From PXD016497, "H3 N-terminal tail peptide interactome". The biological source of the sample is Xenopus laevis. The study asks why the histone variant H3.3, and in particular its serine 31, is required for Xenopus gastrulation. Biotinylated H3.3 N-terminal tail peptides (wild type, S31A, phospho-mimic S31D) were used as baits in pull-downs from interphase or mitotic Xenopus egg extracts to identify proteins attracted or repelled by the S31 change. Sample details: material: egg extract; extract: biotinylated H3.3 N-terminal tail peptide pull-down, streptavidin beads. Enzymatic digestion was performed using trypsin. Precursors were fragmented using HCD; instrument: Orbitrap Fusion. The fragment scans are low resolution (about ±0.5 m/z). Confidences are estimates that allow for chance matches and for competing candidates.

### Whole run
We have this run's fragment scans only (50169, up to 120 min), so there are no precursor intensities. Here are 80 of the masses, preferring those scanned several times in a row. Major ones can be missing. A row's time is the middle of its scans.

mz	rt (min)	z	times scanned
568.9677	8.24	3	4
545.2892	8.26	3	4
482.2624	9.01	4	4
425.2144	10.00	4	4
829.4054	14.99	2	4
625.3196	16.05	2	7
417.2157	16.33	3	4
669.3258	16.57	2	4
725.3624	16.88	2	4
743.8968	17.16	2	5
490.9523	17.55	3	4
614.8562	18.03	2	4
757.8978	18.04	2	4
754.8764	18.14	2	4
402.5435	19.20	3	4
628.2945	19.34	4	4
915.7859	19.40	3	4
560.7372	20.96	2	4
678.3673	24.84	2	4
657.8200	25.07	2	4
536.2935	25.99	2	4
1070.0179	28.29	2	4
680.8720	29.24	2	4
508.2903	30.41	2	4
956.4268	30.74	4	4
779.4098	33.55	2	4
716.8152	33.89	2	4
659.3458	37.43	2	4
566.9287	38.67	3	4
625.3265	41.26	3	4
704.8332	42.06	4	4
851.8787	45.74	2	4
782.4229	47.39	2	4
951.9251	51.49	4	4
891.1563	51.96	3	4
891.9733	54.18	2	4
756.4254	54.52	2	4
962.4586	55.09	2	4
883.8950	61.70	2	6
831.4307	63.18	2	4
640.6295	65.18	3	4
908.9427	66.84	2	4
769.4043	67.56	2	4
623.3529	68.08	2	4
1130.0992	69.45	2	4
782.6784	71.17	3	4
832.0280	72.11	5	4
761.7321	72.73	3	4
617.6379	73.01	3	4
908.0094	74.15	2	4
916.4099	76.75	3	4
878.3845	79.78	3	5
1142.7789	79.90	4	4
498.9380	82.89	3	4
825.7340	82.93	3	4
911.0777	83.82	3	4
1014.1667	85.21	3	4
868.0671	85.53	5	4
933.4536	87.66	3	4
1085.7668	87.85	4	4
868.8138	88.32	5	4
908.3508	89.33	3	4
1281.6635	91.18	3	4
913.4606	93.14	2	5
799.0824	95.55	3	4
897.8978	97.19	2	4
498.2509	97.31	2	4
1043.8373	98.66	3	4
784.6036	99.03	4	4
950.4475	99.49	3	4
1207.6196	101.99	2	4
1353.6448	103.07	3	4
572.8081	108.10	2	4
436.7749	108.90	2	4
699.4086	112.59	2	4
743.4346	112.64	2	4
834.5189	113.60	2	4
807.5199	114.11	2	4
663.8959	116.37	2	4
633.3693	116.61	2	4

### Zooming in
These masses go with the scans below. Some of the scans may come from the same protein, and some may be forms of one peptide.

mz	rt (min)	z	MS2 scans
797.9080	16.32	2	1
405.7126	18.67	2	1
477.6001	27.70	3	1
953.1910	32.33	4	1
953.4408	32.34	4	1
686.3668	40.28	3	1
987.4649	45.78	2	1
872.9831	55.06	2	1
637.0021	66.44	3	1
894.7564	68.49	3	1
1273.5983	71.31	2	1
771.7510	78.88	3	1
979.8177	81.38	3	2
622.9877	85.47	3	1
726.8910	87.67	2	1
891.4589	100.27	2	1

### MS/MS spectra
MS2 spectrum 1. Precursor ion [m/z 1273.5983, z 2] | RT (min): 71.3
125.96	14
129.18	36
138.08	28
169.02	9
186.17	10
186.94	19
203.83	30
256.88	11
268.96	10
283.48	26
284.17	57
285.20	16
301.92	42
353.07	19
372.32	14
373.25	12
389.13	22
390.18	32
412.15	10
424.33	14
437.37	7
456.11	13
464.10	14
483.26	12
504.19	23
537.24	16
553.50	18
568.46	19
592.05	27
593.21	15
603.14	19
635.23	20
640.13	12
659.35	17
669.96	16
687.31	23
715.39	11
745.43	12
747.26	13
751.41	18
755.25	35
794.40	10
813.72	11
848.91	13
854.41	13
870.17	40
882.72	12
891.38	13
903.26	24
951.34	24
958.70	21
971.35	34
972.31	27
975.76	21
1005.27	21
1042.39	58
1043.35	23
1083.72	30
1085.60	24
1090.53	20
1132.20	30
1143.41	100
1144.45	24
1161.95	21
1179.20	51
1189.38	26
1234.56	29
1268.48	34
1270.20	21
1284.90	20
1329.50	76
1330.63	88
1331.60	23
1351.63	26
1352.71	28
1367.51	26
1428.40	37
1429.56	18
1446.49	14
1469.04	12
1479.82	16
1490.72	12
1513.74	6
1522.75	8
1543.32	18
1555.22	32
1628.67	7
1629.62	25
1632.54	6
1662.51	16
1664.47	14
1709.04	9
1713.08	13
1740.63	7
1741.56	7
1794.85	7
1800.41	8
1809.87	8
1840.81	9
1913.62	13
Putative peptide: ISTLSTSNNSLVWTATDYSDGEGK (0.99)
Fragment assignments:
* 1143.41 = y11+
* 1329.50 = y12+
* 1042.39 = y10+
* 284.17 = b3-H2O+
* 301.92 = b3+
* 870.17 = y8+
* 1428.40 = y13+
* 129.18 = y1-H2O+
* 755.25 = y7+
* 971.35 = y9+
* 390.18 = y4+
* 592.05 = y6+
* 1144.45 = y11+ isotope
* 1043.35 = y10+ isotope
* 1090.53 = a11+
* 603.14 = b6+
* 1429.56 = y13+ isotope
* 1628.67 = y15+

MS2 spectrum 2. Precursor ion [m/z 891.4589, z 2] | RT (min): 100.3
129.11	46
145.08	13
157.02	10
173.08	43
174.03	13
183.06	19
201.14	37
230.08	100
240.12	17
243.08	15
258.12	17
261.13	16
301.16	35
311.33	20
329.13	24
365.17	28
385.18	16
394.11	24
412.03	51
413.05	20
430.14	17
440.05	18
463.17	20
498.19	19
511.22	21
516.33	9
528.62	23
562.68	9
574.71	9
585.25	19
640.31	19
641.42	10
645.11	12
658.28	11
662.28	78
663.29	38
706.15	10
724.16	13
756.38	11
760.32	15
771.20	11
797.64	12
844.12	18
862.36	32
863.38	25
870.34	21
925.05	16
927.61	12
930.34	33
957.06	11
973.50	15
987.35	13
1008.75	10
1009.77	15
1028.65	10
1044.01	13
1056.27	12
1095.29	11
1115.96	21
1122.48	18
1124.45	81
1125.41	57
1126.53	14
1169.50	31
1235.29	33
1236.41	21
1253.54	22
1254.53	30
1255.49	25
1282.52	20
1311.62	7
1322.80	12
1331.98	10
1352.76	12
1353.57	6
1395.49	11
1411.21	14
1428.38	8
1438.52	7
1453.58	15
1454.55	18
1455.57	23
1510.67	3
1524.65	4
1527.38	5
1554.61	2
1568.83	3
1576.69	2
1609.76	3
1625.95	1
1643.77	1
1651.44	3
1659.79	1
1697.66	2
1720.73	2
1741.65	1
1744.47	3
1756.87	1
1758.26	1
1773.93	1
Putative peptide: TAGVTVEPFW(+31.99)PSLFAK (0.90)
Fragment assignments:
* 230.08 = b3+
* 1124.45 = y9+
* 662.28 = y6+
* 1125.41 = y9+ isotope
* 412.03 = b5-H2O+
* 129.11 = y1-H2O+
* 173.08 = b2+
* 663.29 = y6+ isotope
* 301.16 = a4+
* 862.36 = y7-H2O+
* 365.17 = y3+
* 329.13 = b4+
* 1253.54 = y10+
* 511.22 = b6-H2O+
* 413.05 = b5-H2O+ isotope
* 640.31 = b7-H2O+
* 430.14 = b5+
* 1453.58 = y12+
* 145.08 = a2+
* 1352.76 = y11+
* 658.28 = b7+
* 641.42 = b7-H2O+ isotope
* 562.68 = y9++
* 1353.57 = y11+ isotope
* 1609.76 = y14+

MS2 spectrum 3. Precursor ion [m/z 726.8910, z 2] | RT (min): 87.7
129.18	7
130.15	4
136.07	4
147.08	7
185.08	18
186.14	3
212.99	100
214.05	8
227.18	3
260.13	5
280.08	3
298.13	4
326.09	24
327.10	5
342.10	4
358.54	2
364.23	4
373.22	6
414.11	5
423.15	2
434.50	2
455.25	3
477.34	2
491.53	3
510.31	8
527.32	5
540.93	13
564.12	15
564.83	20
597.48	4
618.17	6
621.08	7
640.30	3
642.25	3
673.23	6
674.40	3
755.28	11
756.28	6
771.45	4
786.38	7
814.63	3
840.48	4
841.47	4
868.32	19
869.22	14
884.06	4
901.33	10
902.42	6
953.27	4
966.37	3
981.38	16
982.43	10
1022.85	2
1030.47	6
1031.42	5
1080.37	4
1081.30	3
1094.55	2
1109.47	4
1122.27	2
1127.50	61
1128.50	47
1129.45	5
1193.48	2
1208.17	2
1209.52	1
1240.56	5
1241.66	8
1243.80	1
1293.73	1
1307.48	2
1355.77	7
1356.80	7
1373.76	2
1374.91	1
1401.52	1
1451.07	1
Putative peptide: LVIPSRDPSDEPK (0.95)
Fragment assignments:
* 212.99 = b2+
* 1127.50 = y10+
* 1128.50 = y10+ isotope
* 326.09 = b3+
* 185.08 = a2+
* 564.12 = y10++
* 540.93 = b10++
* 510.31 = b5+
* 147.08 = y1+
* 1030.47 = y9+
* 373.22 = y3+
* 1240.56 = y11+
* 1109.47 = y10-H2O+
* 298.13 = a3+
* 227.18 = y2-NH3+
* 1209.52 = b11+

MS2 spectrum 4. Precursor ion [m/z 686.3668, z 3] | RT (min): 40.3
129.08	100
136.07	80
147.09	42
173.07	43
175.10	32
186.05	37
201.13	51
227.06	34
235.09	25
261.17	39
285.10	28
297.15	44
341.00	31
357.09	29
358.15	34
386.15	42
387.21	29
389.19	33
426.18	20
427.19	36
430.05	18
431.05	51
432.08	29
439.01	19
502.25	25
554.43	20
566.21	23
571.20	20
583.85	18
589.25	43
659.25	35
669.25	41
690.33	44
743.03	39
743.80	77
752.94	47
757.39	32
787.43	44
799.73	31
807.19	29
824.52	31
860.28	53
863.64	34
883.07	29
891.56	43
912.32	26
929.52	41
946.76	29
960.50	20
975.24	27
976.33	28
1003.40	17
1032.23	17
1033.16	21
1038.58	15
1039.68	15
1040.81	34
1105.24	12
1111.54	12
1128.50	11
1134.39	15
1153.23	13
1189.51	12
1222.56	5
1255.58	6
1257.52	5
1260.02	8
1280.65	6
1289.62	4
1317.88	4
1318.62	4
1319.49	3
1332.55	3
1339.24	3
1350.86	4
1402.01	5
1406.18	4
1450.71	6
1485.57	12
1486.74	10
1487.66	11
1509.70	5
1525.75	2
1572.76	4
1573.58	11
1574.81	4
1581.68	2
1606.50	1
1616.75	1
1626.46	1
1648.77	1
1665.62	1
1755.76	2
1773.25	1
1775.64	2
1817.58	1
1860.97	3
Putative peptide: VTNAVSPAKDVDGLTSINAGK (0.99)
Fragment assignments:
* 129.08 = y1-H2O+
* 743.80 = y15++
* 860.28 = y9+
* 201.13 = b2+
* 690.33 = y7+
* 297.15 = b3-H2O+
* 173.07 = a2+
* 589.25 = y6+
* 147.09 = y1+
* 386.15 = b4+
* 669.25 = b7+
* 186.05 = y2-H2O+
* 659.25 = y13++
* 389.19 = y4+
* 883.07 = b18-H2O++
* 502.25 = y5+
* 571.20 = y6-H2O+
* 1189.51 = y12+
* 1450.71 = b15-H2O+
* 1572.76 = y16+

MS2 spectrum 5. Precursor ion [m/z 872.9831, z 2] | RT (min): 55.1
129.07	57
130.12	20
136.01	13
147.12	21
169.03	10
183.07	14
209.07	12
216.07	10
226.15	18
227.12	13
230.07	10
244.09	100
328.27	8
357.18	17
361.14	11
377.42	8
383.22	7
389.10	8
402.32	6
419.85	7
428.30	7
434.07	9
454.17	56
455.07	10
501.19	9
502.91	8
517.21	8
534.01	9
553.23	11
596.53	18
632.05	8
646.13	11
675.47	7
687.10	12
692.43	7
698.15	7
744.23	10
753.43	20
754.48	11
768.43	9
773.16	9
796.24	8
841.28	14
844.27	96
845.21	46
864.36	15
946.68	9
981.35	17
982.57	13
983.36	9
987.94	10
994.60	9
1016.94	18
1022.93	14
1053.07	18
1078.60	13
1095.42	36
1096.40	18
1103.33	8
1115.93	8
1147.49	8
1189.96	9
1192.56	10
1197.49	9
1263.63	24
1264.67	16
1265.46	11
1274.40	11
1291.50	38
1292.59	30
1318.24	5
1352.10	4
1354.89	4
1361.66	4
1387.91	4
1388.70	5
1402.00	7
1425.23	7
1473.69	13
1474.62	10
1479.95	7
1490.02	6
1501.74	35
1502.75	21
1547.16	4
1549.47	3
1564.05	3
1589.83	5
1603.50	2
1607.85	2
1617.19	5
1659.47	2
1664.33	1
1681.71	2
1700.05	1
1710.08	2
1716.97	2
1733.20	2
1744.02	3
Putative peptide: REEPLQLDNPVPLPK (0.99)
Fragment assignments:
* 244.09 = y2+
* 129.07 = a1+
* 454.17 = y4+
* 1291.50 = b11+
* 1095.42 = b9+
* 1501.74 = b13+
* 1292.59 = b11+ isotope
* 1263.63 = a11+
* 147.12 = y1+
* 1502.75 = b13+ isotope
* 753.43 = b6+
* 226.15 = y2-H2O+
* 1096.40 = b9+ isotope
* 357.18 = y3+
* 981.35 = b8+
* 1473.69 = a13+
* 754.48 = b6+ isotope
* 553.23 = y5+
* 1192.56 = b10+
* 455.07 = y4+ isotope
* 1388.70 = b12+

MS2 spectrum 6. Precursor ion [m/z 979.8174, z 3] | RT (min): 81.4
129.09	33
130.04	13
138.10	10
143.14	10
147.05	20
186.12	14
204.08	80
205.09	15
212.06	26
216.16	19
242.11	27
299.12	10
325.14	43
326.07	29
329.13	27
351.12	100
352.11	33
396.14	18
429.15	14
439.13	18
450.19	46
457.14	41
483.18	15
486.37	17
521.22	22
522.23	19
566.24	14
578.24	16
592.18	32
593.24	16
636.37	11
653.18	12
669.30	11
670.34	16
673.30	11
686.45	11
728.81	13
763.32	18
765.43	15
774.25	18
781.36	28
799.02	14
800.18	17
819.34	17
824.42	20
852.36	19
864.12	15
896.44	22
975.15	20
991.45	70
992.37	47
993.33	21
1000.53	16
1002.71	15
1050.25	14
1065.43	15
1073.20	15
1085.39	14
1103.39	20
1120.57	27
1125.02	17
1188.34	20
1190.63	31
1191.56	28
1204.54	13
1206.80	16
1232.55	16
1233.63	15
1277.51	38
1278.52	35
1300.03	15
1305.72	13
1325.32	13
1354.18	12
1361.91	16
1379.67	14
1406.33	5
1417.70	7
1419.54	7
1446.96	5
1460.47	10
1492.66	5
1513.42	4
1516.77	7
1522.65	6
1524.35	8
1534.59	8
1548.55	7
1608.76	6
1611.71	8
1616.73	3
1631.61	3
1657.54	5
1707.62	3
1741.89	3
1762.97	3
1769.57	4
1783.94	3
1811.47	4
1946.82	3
Putative peptide: AGISQPNIASSGFTNNTSAQGDNLAAVFGK (0.99)
Fragment assignments:
* 351.12 = y3+
* 204.08 = y2+
* 991.45 = y10+
* 992.37 = y10+ isotope
* 450.19 = y4+
* 457.14 = b5+
* 1277.51 = y13+
* 1278.52 = y13+ isotope
* 129.09 = b2+
* 352.11 = y3+ isotope
* 592.18 = y6+
* 1190.63 = y12+
* 781.36 = b8+
* 1191.56 = y12+ isotope
* 242.11 = b3+
* 329.13 = b4+
* 521.22 = y5+
* 147.05 = y1+
* 824.42 = a9+
* 852.36 = b9+
* 763.32 = b8-H2O+
* 439.13 = b5-H2O+
* 819.34 = y8+
* 593.24 = y6+ isotope
* 1002.71 = b21++
* 1065.43 = b12-H2O+
* 186.12 = y2-H2O+
* 429.15 = a5+
* 1492.66 = y15+
* 1946.82 = b20+
* 1707.62 = y17+

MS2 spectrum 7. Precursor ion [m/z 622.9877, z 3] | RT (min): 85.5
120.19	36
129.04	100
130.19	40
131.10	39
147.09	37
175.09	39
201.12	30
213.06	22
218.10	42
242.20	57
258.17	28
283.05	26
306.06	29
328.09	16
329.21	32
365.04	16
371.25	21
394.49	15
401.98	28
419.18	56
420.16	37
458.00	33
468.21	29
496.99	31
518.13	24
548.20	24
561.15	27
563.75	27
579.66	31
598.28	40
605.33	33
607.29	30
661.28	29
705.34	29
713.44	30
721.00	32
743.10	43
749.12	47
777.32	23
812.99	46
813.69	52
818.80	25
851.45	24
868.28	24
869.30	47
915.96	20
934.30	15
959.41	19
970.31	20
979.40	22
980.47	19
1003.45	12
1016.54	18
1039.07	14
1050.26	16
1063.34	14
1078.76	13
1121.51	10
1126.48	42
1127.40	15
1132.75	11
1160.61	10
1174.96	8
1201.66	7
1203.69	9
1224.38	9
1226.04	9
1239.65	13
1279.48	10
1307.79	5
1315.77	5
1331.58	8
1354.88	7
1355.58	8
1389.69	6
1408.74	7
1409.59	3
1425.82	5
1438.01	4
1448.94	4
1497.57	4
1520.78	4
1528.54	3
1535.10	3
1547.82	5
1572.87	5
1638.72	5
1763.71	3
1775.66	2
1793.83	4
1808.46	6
Putative peptide: LQEAADLFKEVFEEAK (0.99)
Fragment assignments:
* 129.04 = y1-H2O+
* 242.20 = b2+
* 813.69 = y14++
* 749.12 = y13++
* 1126.48 = y9+
* 218.10 = y2+
* 147.09 = y1+
* 120.19 = Imm-F
* 713.44 = y12++ or a7+
* 705.34 = y6-NH3+
* 563.75 = y9++
* 851.45 = y7+
* 979.40 = y8+
* 371.25 = b3+
* 1016.54 = b9+
* 1127.40 = y9+ isotope
* 1239.65 = y10+
* 1354.88 = y11+
* 1408.74 = y12-NH3+
* 1425.82 = y12+
* 1520.78 = b13+
* 1409.59 = y12-NH3+ isotope

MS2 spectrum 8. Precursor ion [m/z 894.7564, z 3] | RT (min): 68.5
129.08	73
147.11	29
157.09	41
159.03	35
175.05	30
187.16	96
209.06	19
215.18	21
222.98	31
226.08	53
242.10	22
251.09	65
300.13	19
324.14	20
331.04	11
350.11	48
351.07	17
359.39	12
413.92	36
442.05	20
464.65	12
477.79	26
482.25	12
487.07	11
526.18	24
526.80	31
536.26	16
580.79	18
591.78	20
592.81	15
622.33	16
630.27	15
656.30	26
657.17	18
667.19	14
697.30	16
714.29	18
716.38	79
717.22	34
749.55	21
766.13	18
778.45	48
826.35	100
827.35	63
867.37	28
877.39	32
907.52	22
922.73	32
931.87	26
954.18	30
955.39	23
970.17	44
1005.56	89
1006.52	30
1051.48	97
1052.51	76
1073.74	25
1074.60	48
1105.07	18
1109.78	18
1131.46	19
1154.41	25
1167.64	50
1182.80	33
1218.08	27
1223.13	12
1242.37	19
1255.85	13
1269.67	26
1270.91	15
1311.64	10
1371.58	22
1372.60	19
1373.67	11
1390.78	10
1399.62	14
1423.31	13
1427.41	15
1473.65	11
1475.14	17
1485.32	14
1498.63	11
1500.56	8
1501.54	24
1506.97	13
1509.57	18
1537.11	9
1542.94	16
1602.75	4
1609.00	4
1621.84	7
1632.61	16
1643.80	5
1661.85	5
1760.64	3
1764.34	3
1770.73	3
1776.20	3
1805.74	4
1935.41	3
Putative peptide: SYVWHAYDYADEMPKPEQLAIR (0.99)
Fragment assignments:
* 826.35 = y7+
* 1051.48 = y9+
* 1005.56 = y17++
* 716.38 = y18+++
* 1052.51 = y9+ isotope
* 251.09 = b2+
* 827.35 = y7+ isotope
* 778.45 = y19+++
* 350.11 = b3+
* 970.17 = y16++
* 157.09 = y1-H2O+
* 413.92 = y7++
* 159.03 = Imm-W
* 1182.80 = y10+
* 222.98 = a2+
* 175.05 = y1+
* 656.30 = y11++
* 477.79 = y8++
* 1073.74 = y18++
* 526.18 = y9++
* 1371.58 = b11+
* 907.52 = b7+
* 749.55 = y13++
* 591.78 = y10++
* 1372.60 = b11+ isotope
* 714.29 = y12++
* 536.26 = b4+
* 359.39 = y3+
* 1311.64 = y11+
* 1500.56 = b12+
* 1643.80 = y14-NH3+

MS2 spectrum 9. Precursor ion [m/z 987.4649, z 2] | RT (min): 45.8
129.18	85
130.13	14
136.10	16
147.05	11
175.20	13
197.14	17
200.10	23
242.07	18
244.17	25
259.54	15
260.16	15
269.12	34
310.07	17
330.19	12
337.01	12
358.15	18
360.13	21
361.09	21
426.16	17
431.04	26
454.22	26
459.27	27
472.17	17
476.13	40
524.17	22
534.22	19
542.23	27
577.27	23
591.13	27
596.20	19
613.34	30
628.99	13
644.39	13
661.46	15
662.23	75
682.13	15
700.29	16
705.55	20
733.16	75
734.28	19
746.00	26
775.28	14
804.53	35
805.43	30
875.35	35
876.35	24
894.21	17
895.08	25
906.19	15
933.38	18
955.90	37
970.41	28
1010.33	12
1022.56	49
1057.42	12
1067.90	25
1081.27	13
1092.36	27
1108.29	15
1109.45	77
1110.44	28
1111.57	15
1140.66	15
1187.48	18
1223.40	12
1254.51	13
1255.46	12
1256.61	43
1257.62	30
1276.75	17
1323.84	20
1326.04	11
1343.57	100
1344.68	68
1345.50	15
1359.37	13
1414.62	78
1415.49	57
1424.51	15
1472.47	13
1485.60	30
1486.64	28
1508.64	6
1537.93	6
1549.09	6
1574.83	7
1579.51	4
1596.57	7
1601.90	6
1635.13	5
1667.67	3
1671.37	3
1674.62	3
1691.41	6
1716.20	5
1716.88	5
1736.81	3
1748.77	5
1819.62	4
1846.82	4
Putative peptide: TTGTQAASFSFAAAADNSQK (0.99)
Fragment assignments:
* 1343.57 = y13+
* 129.18 = y1-H2O+ or y2-H2O++
* 1414.62 = y14+
* 1109.45 = y11+
* 662.23 = y6+
* 733.16 = y7+
* 1344.68 = y13+ isotope
* 1415.49 = y14+ isotope
* 1022.56 = y10+
* 1256.61 = y12+
* 476.13 = y4+
* 875.35 = y9+
* 1257.62 = y12+ isotope
* 1485.60 = y15+
* 1486.64 = y15+ isotope
* 1110.44 = y11+ isotope
* 542.23 = b6-H2O+
* 591.13 = y5+
* 876.35 = y9+ isotope
* 361.09 = b4+
* 734.28 = y7+ isotope
* 242.07 = b3-H2O+
* 472.17 = b5-NH3+
* 700.29 = b8-H2O+
* 260.16 = b3+
* 628.99 = y12++
* 147.05 = y1+
* 1596.57 = y16-NH3+

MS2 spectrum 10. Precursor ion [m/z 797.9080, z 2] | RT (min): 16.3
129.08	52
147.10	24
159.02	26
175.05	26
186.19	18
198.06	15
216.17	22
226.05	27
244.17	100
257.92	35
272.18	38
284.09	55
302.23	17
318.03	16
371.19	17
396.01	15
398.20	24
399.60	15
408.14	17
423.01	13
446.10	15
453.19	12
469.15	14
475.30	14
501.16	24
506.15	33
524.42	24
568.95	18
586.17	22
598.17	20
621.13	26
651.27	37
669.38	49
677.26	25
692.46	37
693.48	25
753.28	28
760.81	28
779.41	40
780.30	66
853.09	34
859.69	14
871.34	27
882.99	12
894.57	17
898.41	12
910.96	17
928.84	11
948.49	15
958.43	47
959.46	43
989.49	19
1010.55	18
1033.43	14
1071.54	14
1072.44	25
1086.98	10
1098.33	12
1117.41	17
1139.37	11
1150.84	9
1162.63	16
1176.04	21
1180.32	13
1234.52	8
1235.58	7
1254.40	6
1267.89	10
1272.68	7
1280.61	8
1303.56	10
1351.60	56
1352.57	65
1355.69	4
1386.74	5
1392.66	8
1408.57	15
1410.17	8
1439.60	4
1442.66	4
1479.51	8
Putative peptide: SVSSYISVQERDPK (0.99)
Fragment assignments:
* 244.17 = y2+
* 1351.60 = b12+
* 129.08 = y1-H2O+
* 958.43 = y8+
* 506.15 = b5-H2O+
* 871.34 = y7+
* 226.05 = y2-H2O+
* 159.02 = a2+
* 524.42 = b5+
* 147.10 = y1+
* 1408.57 = y12+
* 1071.54 = y9+
* 1303.56 = y11-H2O+
* 1234.52 = y10+
* 1235.58 = y10+ isotope

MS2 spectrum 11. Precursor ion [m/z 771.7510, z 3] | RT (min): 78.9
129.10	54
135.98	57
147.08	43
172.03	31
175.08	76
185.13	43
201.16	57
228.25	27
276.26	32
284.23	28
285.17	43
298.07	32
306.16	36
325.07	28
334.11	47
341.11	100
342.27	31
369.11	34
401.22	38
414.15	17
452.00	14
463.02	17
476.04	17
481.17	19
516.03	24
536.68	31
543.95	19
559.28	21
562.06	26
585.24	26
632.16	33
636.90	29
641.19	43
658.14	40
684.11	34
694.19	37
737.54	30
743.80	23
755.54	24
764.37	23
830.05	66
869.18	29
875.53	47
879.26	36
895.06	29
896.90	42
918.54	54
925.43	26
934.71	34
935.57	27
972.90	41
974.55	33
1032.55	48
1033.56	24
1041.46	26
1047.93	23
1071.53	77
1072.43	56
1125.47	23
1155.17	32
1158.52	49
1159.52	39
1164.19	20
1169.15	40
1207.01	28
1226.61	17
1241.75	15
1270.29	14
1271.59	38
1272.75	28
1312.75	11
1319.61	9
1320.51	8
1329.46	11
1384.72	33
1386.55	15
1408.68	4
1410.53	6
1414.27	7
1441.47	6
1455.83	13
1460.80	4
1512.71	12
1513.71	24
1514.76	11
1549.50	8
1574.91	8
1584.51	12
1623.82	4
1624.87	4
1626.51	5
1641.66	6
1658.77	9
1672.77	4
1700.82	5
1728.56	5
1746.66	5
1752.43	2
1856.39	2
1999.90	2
Putative peptide: no reliable match

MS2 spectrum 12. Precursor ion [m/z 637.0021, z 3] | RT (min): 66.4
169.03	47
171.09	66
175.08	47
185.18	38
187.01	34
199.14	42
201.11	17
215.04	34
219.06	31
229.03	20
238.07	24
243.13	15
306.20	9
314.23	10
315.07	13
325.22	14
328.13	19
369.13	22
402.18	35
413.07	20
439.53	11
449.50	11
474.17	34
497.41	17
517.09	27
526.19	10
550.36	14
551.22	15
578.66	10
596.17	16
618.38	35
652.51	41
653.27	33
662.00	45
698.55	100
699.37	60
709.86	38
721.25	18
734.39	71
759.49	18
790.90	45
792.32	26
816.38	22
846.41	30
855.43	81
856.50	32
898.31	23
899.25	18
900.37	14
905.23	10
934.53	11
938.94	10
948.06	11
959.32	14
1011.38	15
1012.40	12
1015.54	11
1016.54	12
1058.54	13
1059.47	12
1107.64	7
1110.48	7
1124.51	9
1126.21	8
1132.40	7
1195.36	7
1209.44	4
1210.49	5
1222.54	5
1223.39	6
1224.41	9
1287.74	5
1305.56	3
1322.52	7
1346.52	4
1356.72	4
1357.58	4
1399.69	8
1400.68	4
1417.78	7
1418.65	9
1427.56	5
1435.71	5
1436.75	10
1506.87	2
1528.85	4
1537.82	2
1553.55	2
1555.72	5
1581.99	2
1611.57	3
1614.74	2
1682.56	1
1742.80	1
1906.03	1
Putative peptide: VIDKDGIHDLESIPASSL (0.98)
Fragment assignments:
* 662.00 = b12++
* 185.18 = a2+
* 618.38 = b11++
* 474.17 = y5+
* 219.06 = y2+
* 846.41 = b16++
* 229.03 = b4++
* 328.13 = b3+
* 497.41 = b9++
* 201.11 = y2-H2O+
* 315.07 = b6++
* 905.23 = y17++
* 306.20 = y3+
* 1417.78 = b13-H2O+
* 1322.52 = b12+
* 1435.71 = b13+
* 1305.56 = b12-NH3+
* 1581.99 = y15+

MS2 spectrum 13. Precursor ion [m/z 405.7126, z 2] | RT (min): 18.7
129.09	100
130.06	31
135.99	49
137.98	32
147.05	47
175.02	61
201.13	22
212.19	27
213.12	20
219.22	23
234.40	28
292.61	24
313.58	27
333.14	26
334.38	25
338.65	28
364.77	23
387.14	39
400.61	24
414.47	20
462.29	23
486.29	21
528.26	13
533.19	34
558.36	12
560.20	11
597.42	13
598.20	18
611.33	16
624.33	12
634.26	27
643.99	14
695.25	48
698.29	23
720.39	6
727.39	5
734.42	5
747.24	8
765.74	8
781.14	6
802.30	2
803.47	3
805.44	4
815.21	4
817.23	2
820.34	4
Putative peptide: GAYGLAMK (0.40)
Fragment assignments:
* 129.09 = b2+
* 135.99 = Imm-Y
* 147.05 = y1+
* 533.19 = b6+
* 462.29 = y4+ or b5+

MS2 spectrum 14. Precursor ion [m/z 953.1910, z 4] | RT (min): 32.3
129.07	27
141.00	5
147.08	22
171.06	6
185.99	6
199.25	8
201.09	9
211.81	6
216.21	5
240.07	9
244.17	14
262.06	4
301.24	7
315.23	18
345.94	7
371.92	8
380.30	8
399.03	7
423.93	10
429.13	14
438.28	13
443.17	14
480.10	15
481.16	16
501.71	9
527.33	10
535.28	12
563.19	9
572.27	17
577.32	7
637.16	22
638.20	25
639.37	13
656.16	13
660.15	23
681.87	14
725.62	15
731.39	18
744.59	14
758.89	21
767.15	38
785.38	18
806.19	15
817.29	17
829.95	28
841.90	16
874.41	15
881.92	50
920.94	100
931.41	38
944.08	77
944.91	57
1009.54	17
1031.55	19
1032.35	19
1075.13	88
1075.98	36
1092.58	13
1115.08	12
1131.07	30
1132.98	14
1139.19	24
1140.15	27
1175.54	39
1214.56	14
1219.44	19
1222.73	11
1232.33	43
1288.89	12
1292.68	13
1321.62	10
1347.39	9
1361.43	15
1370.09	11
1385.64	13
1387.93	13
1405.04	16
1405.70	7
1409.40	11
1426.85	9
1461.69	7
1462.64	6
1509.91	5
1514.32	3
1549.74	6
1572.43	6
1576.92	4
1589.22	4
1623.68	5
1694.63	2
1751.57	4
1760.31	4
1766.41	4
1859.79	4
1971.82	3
Putative peptide: KQGEESGSAQDTENAESEAVGEFHEEKTPAPPQPAK (0.99)
Fragment assignments:
* 1075.13 = y20++
* 881.92 = y16++
* 1232.33 = y23++
* 1175.54 = y22++
* 767.15 = b15++
* 129.07 = y1-H2O+ or b2++
* 147.08 = y1+
* 637.16 = y6+
* 1031.55 = y19++
* 731.39 = b14++
* 785.38 = b8-H2O+
* 315.23 = y3+
* 572.27 = b5+
* 1405.04 = y26++
* 874.41 = b9+
* 443.17 = y4+ or b4+
* 1292.68 = y12+
* 501.71 = b10++
* 240.07 = b2-NH3+
* 201.09 = y2-NH3+
* 1347.39 = y25++ or b13+
* 1461.69 = b14+
* 1462.64 = b14+ isotope
* 1859.79 = b18-H2O+
* 1576.92 = y14+

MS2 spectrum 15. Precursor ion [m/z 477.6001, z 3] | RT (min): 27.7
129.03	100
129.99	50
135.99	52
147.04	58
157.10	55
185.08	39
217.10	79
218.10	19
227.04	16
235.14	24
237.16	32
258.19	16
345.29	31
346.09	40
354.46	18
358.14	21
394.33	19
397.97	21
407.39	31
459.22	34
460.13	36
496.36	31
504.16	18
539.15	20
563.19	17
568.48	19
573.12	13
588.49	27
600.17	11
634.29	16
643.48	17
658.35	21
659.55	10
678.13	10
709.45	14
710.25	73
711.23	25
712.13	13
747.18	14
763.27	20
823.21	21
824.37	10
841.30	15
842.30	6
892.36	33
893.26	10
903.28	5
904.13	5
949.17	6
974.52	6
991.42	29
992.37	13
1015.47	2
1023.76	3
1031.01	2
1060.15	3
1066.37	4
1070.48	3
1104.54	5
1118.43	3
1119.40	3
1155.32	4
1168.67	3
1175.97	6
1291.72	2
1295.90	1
Putative peptide: AAIAIVEETTKER (0.95)
Fragment assignments:
* 157.10 = y1-H2O+
* 892.36 = y7+
* 496.36 = y8++
* 991.42 = y8+
* 588.49 = y10++
* 539.15 = b6+
* 763.27 = y6+
* 634.29 = y5+
* 992.37 = y8+ isotope
* 893.26 = y7+ isotope
* 974.52 = y8-NH3+
* 1104.54 = y9+

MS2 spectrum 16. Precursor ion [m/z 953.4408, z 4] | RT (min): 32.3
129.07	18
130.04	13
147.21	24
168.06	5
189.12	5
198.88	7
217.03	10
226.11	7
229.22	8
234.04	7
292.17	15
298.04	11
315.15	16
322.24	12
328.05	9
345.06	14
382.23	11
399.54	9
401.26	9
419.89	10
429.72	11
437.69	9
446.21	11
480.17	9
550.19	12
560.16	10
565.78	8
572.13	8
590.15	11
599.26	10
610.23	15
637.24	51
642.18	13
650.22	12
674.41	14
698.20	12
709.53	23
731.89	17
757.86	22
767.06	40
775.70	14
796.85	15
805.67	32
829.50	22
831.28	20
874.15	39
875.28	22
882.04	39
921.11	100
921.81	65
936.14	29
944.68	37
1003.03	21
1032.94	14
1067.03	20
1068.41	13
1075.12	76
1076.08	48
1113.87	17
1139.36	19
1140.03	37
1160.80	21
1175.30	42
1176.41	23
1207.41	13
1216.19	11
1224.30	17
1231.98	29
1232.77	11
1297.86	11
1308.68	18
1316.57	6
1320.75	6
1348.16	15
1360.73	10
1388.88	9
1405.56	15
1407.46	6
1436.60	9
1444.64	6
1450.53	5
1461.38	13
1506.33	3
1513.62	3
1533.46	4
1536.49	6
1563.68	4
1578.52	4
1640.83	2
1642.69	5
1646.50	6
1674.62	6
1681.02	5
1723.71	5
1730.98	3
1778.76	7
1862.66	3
Putative peptide: KQGEESGSAQDTENAESEAVGEFHEEKTPAPPQPAK via the M+1 peak (0.85)
Fragment assignments:
* 1075.12 = y20++
* 637.24 = y6+
* 1175.30 = y22++
* 767.06 = b15++
* 882.04 = y16++
* 874.15 = b9+
* 1140.03 = y21++
* 805.67 = y8+
* 1231.98 = y23++
* 147.21 = y1+
* 875.28 = b9+ isotope
* 831.28 = b16++
* 129.07 = y1-H2O+ or b2++
* 315.15 = y3+
* 610.23 = b12++
* 674.41 = b13++
* 642.18 = b6-NH3+
* 698.20 = b7-H2O+
* 437.69 = b9++
* 1388.88 = b26++
* 572.13 = b5+
* 229.22 = a2+
* 1444.64 = b14-NH3+

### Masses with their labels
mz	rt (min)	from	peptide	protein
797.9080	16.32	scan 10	SVSSYISVQERDPK	ranbp2.L
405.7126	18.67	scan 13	GAYGLAMK (only a guess)	tns1.L, if the peptide is right
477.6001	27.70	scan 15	AAIAIVEETTKER	a variant or close relative of ranbp2.L
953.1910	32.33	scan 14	KQGEESGSAQDTENAESEAVGEFHEEKTPAPPQPAK	mtdh.S
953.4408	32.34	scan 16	KQGEESGSAQDTENAESEAVGEFHEEKTPAPPQPAK via the M+1 peak	mtdh.S
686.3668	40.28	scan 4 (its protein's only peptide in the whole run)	VTNAVSPAKDVDGLTSINAGK	mthfd1.L (rests on one peptide)
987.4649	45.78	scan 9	TTGTQAASFSFAAAADNSQK	ranbp2.L
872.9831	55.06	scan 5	REEPLQLDNPVPLPK	mtdh.S
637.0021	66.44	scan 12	VIDKDGIHDLESIPASSL	psmb2.L
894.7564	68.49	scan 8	SYVWHAYDYADEMPKPEQLAIR	ranbp2.L
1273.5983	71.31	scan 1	ISTLSTSNNSLVWTATDYSDGEGK	ranbp2.L
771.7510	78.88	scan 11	no label	-
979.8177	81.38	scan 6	AGISQPNIASSGFTNNTSAQGDNLAAVFGK	ranbp2.L
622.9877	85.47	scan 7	LQEAADLFKEVFEEAK	ranbp2.L
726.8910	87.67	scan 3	LVIPSRDPSDEPK	tns1.L
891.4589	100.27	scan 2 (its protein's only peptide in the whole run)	TAGVTVEPFW(+31.99)PSLFAK	rplp1.L (rests on one peptide)

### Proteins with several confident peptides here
- Scans 1, 6, 7, 8, 9, 10 and 15: 7 peptides of Nuclear pore complex protein Nup153 (ranbp2.L, A0A8J1MB46) or of its close relatives.
- Scans 5, 14 and 16: 2 peptides of LOC446286 protein (mtdh.S, Q4QR19). These scans cover residues 84-98 and 438-473 of its 562 residues.